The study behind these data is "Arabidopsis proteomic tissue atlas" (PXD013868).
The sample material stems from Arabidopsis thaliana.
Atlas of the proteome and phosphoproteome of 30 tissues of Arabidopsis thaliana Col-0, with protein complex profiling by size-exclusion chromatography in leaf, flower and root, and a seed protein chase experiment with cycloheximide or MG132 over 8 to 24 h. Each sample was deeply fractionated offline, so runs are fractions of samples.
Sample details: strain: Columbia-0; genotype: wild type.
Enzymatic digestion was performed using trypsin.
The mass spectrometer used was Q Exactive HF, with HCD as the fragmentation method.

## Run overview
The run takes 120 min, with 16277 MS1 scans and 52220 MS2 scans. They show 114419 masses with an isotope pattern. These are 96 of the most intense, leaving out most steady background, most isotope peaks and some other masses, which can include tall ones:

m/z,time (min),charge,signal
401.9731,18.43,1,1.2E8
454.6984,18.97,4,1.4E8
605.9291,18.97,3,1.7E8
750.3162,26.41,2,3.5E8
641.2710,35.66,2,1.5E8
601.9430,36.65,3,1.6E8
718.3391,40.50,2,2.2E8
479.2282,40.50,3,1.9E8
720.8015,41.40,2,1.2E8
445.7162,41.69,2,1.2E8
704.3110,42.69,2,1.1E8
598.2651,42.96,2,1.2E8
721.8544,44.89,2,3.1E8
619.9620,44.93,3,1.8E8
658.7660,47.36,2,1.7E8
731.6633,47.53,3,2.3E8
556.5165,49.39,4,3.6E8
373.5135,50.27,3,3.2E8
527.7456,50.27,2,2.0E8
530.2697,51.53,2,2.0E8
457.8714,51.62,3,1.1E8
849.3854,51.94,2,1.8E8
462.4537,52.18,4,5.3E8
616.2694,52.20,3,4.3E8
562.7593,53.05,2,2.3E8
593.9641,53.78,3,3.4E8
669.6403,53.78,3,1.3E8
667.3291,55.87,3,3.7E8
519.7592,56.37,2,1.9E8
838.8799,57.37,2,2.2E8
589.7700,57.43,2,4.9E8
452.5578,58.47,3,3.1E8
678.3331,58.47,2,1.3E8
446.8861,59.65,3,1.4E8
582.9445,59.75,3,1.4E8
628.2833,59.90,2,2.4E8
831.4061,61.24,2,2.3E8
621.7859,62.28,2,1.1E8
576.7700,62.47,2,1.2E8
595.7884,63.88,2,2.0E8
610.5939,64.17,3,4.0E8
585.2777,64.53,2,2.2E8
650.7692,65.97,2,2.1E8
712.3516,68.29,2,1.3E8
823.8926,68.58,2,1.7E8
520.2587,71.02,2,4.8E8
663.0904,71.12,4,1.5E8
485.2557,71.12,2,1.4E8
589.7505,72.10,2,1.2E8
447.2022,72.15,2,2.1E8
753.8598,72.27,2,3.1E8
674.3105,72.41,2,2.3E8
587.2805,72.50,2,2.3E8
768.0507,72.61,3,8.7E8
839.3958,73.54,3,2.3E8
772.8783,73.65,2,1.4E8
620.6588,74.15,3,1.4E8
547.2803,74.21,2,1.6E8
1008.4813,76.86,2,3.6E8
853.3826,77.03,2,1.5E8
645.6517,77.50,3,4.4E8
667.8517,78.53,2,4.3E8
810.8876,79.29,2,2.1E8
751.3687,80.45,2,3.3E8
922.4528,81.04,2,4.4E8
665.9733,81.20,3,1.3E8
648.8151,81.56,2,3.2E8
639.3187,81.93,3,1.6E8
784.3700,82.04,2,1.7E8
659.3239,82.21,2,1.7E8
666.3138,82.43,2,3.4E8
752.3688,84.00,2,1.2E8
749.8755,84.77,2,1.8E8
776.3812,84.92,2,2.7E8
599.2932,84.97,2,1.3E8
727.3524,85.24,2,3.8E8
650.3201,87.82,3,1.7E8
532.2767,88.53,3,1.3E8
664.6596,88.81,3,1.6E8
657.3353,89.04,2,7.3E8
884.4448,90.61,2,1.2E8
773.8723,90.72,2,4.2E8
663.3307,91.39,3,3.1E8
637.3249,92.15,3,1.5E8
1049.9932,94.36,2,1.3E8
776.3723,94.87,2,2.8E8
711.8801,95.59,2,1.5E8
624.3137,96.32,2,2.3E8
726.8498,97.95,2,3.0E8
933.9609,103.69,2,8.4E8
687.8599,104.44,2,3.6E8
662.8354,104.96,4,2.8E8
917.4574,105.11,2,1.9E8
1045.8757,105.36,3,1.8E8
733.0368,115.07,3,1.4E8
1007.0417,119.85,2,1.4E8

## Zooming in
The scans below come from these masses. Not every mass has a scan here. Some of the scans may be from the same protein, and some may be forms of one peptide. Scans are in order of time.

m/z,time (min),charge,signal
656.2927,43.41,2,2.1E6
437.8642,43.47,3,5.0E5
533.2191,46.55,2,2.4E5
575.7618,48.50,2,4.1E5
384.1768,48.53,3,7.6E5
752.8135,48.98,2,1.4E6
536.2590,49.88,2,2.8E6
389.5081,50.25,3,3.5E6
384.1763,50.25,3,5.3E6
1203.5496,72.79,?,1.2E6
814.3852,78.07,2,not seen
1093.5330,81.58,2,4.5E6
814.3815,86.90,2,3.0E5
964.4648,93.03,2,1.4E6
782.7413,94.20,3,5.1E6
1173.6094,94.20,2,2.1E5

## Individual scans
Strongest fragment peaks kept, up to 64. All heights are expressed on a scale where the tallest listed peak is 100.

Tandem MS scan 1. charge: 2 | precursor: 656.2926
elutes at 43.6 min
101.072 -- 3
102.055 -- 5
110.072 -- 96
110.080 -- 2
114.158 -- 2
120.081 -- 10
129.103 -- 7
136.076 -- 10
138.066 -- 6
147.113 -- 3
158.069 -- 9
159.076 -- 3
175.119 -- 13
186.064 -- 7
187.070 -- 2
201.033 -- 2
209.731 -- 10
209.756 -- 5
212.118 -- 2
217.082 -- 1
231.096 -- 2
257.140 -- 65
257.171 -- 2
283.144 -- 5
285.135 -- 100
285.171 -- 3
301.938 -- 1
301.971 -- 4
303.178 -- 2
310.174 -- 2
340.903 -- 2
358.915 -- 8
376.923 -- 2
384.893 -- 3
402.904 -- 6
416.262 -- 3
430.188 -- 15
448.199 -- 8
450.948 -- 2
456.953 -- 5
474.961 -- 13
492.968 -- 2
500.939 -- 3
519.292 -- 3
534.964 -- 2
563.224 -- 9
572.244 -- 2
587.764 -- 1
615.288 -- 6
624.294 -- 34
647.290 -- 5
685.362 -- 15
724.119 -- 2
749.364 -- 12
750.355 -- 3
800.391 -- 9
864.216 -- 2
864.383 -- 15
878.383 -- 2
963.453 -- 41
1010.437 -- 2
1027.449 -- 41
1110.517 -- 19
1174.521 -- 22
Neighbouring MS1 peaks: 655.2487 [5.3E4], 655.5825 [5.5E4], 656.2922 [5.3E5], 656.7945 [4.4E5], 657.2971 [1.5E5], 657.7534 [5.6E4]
Possible identities:
1. HFYDGM[Oxidation]EIQR | secure
Source protein: Peptidyl-prolyl cis-trans isomerase CYP38, chloroplastic (CYP38, Q9SSA5)
Assigned peaks:
Imm-Q	101.07
Imm-E	102.06
Imm-H	110.07
Imm-F	120.08
Imm-Y	136.08
y1	175.12
a2	257.14
b2	285.14
y2	303.18
y3	416.26
b3-H2O	430.19
b3	448.20
b4	563.22
y9++	587.76
precursor-CH4SO++	624.29
precursor-H2O++	647.29
y6-CH4SO	685.36
y6	749.36
y7-CH4SO	800.39
y7	864.38
y8-CH4SO	963.45
y8	1027.45
y9-CH4SO	1110.52
y9	1174.52

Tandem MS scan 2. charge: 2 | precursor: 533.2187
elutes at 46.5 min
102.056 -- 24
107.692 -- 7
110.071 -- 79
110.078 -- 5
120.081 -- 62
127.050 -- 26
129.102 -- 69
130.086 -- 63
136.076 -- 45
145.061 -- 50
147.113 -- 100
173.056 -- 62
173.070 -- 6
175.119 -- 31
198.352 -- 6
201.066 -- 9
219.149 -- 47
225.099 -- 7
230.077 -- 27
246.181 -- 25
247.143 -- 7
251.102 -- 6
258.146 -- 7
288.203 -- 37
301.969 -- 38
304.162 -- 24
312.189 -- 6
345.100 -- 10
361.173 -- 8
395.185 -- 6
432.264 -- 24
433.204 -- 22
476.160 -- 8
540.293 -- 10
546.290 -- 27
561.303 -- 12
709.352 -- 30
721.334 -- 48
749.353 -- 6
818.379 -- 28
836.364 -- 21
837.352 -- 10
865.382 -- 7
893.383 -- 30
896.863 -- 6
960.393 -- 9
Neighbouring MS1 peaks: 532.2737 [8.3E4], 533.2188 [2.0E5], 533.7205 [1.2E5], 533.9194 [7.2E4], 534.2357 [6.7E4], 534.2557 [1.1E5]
Possible identities:
1. DGGDC[Carbamidomethyl]EWVK | secure
Source protein: Signal recognition particle 43 kDa protein, chloroplastic (CAO, O22265)
Assigned peaks:
Imm-E	102.06
y1-H2O	129.10
y1-NH3	130.09
a2	145.06
y1	147.11
b2	173.06
b3	230.08
y2	246.18
y5++	361.17
y3	432.26
int. C[Carbamidomethyl]EW	476.16
y4	561.30
y5	721.33
y6	836.36
y7	893.38

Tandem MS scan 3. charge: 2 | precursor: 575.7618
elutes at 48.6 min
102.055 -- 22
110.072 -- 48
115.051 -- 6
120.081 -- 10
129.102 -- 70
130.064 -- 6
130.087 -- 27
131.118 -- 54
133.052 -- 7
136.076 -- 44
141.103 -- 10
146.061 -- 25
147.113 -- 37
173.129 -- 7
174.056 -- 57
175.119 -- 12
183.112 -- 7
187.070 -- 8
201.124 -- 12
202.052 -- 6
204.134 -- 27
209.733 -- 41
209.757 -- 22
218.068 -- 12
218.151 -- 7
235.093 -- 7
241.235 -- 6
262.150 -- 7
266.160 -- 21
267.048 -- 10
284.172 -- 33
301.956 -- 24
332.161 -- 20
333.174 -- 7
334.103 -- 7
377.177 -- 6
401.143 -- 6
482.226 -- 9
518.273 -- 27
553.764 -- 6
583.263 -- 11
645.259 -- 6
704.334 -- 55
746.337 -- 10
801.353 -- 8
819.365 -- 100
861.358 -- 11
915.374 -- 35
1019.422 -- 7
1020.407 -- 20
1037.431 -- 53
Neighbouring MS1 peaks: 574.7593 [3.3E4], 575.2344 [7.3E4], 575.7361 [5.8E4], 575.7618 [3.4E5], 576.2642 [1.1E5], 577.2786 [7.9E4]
Possible identities:
1. TVMDEERDR | probable
Source protein: DUF1204 domain-containing protein (AN1_LOCUS23989, A0A654G609)
Assigned peaks:
Imm-E	102.06
a2	173.13
y1	175.12
b2-H2O	183.11
b2	201.12
b3	332.16
y5	704.33
y6-H2O	801.35
y6	819.37

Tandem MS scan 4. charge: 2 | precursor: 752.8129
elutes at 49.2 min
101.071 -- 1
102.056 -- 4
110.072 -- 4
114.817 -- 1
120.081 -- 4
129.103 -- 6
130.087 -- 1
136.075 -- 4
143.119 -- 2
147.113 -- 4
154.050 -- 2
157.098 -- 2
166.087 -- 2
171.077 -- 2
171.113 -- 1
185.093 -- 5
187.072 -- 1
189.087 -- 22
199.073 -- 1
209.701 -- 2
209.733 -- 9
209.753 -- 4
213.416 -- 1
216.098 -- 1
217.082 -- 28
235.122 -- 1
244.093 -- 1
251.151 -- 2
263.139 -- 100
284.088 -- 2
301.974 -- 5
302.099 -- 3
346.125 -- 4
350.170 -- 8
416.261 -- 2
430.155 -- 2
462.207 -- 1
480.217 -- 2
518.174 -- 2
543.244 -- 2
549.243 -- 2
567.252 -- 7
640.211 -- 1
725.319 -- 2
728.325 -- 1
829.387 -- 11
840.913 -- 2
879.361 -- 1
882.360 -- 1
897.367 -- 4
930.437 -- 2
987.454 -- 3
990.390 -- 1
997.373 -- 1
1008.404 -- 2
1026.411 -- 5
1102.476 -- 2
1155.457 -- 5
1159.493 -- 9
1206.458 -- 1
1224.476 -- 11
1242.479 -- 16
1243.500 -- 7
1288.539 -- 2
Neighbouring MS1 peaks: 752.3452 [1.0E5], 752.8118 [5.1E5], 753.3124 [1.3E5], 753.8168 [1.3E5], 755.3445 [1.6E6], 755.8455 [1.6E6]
Possible identities:
1. SEEGDGTPHSSASPF | secure
Source protein: Protein HLB1 (HLB1, Q9FHY8)
Assigned peaks:
Imm-E	102.06
Imm-H	110.07
Imm-F	120.08
int. SP-CO	157.10
y1	166.09
int. SP	185.09
int. EG	187.07
a2	189.09
b2-H2O	199.07
b2	217.08
y2	263.14
int. EGD-H2O	284.09
int. EGD	302.10
b3	346.13
y3	350.17
int. PHSSA	480.22
b5	518.17
int. PHSSAS	567.25
y8	829.39
y9	930.44
y10	987.45
b10	997.37
y11	1102.48
b12	1155.46
y12	1159.49
b13-H2O	1224.48
b13	1242.48
y13	1288.54

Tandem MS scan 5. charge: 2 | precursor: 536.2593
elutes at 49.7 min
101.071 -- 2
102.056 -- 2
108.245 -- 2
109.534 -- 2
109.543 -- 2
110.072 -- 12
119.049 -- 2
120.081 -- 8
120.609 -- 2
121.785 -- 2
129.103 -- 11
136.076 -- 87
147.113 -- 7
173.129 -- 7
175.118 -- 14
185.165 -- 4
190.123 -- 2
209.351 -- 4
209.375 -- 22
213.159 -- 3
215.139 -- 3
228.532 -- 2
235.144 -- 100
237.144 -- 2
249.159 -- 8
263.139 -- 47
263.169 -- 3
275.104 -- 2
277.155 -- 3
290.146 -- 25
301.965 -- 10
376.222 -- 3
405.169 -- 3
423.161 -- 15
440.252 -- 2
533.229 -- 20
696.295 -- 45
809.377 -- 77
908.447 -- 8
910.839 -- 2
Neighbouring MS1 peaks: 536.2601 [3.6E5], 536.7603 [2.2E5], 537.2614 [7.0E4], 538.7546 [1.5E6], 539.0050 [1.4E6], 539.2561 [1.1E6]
Possible identities:
1. YVLYQDDR | secure
Source protein: Metal-dependent protein hydrolase (At3g49320, A0A654FE90)
Assigned peaks:
Imm-Q	101.07
Imm-Y	136.08
y1	175.12
int. VL-CO	185.17
int. VL	213.16
a2	235.14
int. LY-CO	249.16
b2	263.14
int. LY	277.16
y2	290.15
b3	376.22
y3	405.17
y4	533.23
y5	696.30
y6	809.38
y7	908.45

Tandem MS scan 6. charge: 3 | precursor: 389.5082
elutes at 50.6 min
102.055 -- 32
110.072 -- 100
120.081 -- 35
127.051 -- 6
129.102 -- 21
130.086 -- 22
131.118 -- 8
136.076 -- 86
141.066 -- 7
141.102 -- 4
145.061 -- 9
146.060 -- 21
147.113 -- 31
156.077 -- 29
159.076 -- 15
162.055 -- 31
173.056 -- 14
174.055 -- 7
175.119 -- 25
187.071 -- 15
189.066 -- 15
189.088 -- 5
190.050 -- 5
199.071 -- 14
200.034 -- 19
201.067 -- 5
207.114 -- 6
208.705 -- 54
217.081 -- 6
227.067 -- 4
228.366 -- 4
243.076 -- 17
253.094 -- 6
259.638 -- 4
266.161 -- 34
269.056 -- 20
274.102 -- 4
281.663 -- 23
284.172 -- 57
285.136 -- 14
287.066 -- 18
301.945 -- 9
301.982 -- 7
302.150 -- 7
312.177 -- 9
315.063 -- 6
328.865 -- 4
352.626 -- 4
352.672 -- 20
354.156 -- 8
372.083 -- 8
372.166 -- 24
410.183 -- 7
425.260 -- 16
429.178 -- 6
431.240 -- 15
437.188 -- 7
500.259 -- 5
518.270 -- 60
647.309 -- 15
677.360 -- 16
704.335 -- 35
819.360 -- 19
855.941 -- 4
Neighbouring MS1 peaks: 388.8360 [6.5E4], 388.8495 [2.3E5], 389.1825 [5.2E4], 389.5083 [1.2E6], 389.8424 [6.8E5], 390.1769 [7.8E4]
Relative to scan 3, the neutral mass is about 15.99 Da heavier. The peaks in common include scan 3's y1, y5 and y6.
Possible identities:
1. TVM[Oxidation]DEERDR | probable
Source protein: DUF1204 domain-containing protein (AN1_LOCUS23989, A0A654G609)
Assigned peaks:
Imm-E	102.06
y1	175.12
y5++	352.67
y6++	410.18
y5	704.34
y6	819.36

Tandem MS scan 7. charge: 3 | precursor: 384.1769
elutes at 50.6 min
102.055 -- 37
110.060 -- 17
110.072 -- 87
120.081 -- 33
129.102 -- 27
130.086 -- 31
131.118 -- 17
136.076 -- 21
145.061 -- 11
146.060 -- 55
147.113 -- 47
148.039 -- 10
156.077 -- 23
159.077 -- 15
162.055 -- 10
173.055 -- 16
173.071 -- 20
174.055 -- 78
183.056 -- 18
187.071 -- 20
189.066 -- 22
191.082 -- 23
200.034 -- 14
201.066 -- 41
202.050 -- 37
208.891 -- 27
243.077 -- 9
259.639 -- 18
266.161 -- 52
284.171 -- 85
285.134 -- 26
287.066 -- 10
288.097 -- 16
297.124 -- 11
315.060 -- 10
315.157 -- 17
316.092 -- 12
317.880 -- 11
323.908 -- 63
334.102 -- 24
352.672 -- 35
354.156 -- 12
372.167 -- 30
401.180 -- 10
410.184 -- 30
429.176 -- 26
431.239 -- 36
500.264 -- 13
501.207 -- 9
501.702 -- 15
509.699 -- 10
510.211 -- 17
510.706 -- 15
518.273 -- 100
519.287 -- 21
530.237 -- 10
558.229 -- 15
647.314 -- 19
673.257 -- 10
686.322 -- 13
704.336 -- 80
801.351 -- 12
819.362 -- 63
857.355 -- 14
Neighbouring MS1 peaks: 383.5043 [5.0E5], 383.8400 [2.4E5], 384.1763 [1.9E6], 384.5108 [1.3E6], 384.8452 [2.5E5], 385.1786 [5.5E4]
Against scan 6, the neutral mass is about 15.99 Da lighter. Recurring here: that scan's y5, y5++, y6 and y6++.
Possible identities:
1. TVMDEERDR | probable
Source protein: DUF1204 domain-containing protein (AN1_LOCUS23989, A0A654G609)
Assigned peaks:
Imm-E	102.06
y5++	352.67
y6-H2O++	401.18
y6++	410.18
b4-H2O	429.18
b5-H2O	558.23
y5-H2O	686.32
y5	704.34
y6-H2O	801.35
y6	819.36

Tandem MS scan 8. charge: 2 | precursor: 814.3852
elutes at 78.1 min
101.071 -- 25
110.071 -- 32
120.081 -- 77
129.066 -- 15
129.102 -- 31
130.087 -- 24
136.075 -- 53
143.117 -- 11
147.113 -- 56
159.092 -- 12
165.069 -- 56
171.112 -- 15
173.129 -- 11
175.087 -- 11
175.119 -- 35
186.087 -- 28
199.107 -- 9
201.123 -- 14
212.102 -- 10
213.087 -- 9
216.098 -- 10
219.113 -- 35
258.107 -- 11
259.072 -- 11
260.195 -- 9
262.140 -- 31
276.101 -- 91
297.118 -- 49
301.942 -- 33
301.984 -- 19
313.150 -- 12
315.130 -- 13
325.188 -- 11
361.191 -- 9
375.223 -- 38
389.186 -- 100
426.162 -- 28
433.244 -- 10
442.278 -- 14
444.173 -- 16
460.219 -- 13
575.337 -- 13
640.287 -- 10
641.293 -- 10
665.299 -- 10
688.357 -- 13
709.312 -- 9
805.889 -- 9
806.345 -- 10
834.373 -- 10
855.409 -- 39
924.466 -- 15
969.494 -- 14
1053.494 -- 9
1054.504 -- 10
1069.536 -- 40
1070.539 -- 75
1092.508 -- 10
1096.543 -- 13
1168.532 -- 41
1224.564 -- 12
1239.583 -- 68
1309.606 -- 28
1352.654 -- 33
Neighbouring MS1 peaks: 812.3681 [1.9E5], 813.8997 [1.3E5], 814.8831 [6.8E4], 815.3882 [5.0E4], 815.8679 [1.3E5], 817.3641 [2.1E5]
Possible identities:
1. M[Oxidation]QLADESFDTVLDK | probable
Source protein: Methyltransferase type 11 domain-containing protein (AXX17_At2g27950, A0A178VRB6)
Assigned peaks:
Imm-Q	101.07
Imm-F	120.08
y1-H2O	129.10
y1-NH3	130.09
y1	147.11
b2-CH4SO	212.10
b2-NH3	259.07
y2	262.14
b2	276.10
b3-CH4SO	325.19
a3	361.19
y3	375.22
b3	389.19
b4	460.22
y5	575.34
y8	924.47
y9	1053.49
y9 isotope	1054.50
y10	1168.53
y11	1239.58
y12	1352.65

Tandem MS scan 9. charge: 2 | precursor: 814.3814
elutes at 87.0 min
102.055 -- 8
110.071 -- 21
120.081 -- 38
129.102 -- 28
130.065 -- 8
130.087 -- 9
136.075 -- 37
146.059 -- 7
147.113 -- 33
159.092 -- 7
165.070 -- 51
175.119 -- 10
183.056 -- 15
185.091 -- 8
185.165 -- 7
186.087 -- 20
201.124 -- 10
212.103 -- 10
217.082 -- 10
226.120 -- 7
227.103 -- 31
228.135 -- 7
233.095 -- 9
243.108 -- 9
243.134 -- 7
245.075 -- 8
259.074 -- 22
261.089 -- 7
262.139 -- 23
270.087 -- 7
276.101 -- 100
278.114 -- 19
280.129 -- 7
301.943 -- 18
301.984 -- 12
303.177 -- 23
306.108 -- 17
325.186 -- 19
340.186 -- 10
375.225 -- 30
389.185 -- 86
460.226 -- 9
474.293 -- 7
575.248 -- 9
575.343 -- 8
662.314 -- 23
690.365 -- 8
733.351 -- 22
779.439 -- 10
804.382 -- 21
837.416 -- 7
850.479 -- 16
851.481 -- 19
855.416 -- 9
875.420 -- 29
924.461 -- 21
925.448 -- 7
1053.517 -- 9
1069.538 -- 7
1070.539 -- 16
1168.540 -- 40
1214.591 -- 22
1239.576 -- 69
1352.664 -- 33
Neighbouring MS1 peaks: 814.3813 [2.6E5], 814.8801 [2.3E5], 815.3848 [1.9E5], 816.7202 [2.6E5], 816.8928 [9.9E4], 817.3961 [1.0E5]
Same precursor as scan 8, but 9 min later. Recurring here: scan 8's y2, y3, y5, y8, y9, y10, y11 and y12.
Possible identities:
1. M[Oxidation]QLADESFDTVLDK | secure
Source protein: Methyltransferase type 11 domain-containing protein (AXX17_At2g27950, A0A178VRB6)
Assigned peaks:
Imm-E	102.06
Imm-F	120.08
y1-H2O	129.10
y1-NH3	130.09
y1	147.11
int. TV	201.12
b2-CH4SO	212.10
int. ES	217.08
int. DE	245.08
b2-NH3	259.07
y2	262.14
b2	276.10
b3-CH4SO	325.19
y3	375.23
b3	389.19
b4	460.23
y4	474.29
b5	575.25
y5	575.34
y6	690.37
y8	924.46
y9	1053.52
y10	1168.54
y11	1239.58
y12	1352.66

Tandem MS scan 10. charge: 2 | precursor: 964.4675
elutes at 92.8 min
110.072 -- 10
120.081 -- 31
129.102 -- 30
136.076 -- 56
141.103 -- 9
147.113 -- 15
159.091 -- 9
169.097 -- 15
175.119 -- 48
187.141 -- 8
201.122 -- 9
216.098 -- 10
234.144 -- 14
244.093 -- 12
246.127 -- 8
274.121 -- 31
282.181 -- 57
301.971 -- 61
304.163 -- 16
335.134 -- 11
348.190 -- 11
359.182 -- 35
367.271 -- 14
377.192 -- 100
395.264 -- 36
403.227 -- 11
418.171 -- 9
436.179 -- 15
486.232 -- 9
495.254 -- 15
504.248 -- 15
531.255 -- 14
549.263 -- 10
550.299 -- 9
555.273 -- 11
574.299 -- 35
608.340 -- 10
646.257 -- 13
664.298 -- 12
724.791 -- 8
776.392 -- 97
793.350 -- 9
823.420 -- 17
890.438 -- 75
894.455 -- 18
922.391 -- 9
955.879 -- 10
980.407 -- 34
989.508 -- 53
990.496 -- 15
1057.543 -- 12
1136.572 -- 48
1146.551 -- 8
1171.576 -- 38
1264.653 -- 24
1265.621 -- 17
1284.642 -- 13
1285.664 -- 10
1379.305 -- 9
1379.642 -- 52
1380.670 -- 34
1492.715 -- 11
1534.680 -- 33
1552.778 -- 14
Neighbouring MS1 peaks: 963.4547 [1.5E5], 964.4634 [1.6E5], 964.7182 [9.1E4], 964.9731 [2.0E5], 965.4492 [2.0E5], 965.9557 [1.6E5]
Possible identities:
1. YGNTLDQFVNPEFVER | secure
Source protein: Uncharacterized protein F19K16.13 (F19K16.13, Q9CA94)
Assigned peaks:
Imm-F	120.08
Imm-Y	136.08
y1	175.12
int. NT	216.10
int. DQ	244.09
y2	304.16
b3	335.13
y3	403.23
b4-H2O	418.17
b4	436.18
y8++	495.25
int. LDQF	504.25
b5-H2O	531.26
b5	549.26
y4	550.30
b6	664.30
y6	776.39
y7	890.44
b8-NH3	922.39
y8	989.51
y9	1136.57
y10	1264.65
y11	1379.64
y12	1492.72

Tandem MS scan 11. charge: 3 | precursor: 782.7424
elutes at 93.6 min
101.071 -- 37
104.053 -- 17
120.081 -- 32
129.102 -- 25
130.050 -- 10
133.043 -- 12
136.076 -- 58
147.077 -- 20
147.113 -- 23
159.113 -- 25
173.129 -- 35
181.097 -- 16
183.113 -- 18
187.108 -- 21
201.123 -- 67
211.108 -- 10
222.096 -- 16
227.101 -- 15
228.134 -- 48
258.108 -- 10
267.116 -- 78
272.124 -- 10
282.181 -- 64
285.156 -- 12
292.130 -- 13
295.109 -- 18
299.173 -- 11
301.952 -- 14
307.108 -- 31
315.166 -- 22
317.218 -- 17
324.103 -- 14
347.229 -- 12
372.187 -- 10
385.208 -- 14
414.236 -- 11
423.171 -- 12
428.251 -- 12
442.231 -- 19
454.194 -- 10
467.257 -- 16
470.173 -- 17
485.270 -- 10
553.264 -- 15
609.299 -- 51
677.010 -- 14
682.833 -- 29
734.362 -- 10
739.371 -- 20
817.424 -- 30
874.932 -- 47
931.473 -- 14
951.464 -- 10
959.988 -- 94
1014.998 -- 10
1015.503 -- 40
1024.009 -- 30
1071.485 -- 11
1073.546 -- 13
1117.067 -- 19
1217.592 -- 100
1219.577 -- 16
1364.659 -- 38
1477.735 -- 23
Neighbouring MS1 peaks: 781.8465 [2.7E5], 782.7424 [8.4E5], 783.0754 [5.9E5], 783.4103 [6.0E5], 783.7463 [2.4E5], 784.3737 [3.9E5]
Possible identities:
1. ISVQGIDGVLFPEEKEEETVK | secure
Source protein: Fasciclin-like arabinogalactan protein 18 (FLA18, Q93W32)
Assigned peaks:
Imm-Q	101.07
Imm-F	120.08
y1-H2O	129.10
y1	147.11
int. SV-CO	159.11
a2	173.13
b2-H2O	183.11
int. SV	187.11
b2	201.12
int. PE	227.10
int. VQ	228.13
int. DGV	272.12
b3-H2O	282.18
int. VQG	285.16
int. QGI	299.17
int. SVQ	315.17
y3	347.23
int. SVQG	372.19
int. IDGV	385.21
b4	428.25
b5-H2O	467.26
b5	485.27
y10++	609.30
y11++	682.83
y6	734.36
y12++	739.37
y14++	817.42
y15++	874.93
y16++	931.47
y17-NH3++	951.46
y17++	959.99
y18-H2O++	1015.00
y18-NH3++	1015.50
y18++	1024.01
y19++	1073.55
y20++	1117.07
y10	1217.59
y11	1364.66
y12	1477.74

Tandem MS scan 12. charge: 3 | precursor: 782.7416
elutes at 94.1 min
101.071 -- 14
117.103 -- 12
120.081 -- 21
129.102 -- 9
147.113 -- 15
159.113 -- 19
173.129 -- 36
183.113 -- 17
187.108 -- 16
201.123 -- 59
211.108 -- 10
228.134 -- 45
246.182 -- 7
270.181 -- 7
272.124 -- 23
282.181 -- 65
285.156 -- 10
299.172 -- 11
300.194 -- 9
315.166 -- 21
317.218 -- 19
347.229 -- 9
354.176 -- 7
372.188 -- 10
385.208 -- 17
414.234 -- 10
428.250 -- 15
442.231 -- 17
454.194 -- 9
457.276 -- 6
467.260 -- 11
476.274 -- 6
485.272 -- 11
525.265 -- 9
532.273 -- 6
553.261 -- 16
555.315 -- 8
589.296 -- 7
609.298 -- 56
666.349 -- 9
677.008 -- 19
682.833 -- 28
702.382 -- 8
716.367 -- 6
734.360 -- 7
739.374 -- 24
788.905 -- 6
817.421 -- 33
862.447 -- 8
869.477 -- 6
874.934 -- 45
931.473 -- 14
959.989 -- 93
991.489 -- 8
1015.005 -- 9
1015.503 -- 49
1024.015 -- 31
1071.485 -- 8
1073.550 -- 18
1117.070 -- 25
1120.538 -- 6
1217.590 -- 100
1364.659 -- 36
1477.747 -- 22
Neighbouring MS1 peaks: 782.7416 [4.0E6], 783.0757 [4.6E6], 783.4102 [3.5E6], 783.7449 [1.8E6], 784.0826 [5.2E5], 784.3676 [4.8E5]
Same precursor as scan 11. Shared peaks include scan 11's y12++, y14++, y15++, y16++, y17++, y18++, y19++ and y20++.
Possible identities:
1. ISVQGIDGVLFPEEKEEETVK | secure
Source protein: Fasciclin-like arabinogalactan protein 18 (FLA18, Q93W32)
Assigned peaks:
Imm-Q	101.07
Imm-F	120.08
y1-H2O	129.10
y1	147.11
int. SV-CO	159.11
a2	173.13
b2-H2O	183.11
int. SV	187.11
b2	201.12
int. VQ	228.13
y2	246.18
int. GVL	270.18
int. DGV	272.12
b3-H2O	282.18
int. VQG	285.16
int. QGI	299.17
b3	300.19
int. SVQ	315.17
y3	347.23
int. SVQG	372.19
int. IDGV	385.21
b4	428.25
a5	457.28
b5-H2O	467.26
y4	476.27
b5	485.27
y10++	609.30
y11++	682.83
y6	734.36
y12++	739.37
y13++	788.91
y14++	817.42
y7	862.45
b9	869.48
y15++	874.93
y16++	931.47
y17++	959.99
y8	991.49
y18-H2O++	1015.01
y18-NH3++	1015.50
y18++	1024.02
y19++	1073.55
y20++	1117.07
y9	1120.54
y10	1217.59
y11	1364.66
y12	1477.75

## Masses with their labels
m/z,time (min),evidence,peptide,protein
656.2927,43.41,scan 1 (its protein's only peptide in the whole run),HFYDGM[Oxidation]EIQR,CYP38 (rests on one peptide)
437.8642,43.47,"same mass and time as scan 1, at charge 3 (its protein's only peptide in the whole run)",HFYDGM[Oxidation]EIQR,CYP38 (rests on one peptide)
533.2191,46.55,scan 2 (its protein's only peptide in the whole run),DGGDC[Carbamidomethyl]EWVK,CAO (rests on one peptide)
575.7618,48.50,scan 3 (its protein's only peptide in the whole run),TVMDEERDR,DUF1204 domain-containing protein (A0A654G609) (rests on one peptide)
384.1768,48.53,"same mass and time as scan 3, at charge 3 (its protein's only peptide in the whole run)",TVMDEERDR,DUF1204 domain-containing protein (A0A654G609) (rests on one peptide)
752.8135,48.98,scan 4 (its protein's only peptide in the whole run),SEEGDGTPHSSASPF,HLB1 (rests on one peptide)
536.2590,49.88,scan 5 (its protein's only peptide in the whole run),YVLYQDDR,Metal-dependent protein hydrolase (A0A654FE90) (rests on one peptide)
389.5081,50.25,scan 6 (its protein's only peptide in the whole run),TVM[Oxidation]DEERDR,DUF1204 domain-containing protein (A0A654G609) (rests on one peptide)
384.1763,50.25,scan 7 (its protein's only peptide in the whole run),TVMDEERDR,DUF1204 domain-containing protein (A0A654G609) (rests on one peptide)
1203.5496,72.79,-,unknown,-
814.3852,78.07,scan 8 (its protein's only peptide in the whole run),M[Oxidation]QLADESFDTVLDK,Methyltransferase type 11 domain-containing protein (A0A178VRB6) (rests on one peptide)
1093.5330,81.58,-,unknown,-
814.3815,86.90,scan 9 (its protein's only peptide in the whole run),M[Oxidation]QLADESFDTVLDK,Methyltransferase type 11 domain-containing protein (A0A178VRB6) (rests on one peptide)
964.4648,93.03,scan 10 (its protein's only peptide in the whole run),YGNTLDQFVNPEFVER,F19K16.13 (rests on one peptide)
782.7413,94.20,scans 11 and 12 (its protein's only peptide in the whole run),ISVQGIDGVLFPEEKEEETVK,FLA18 (rests on one peptide)
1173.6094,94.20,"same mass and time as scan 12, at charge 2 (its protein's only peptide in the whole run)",ISVQGIDGVLFPEEKEEETVK,FLA18 (rests on one peptide)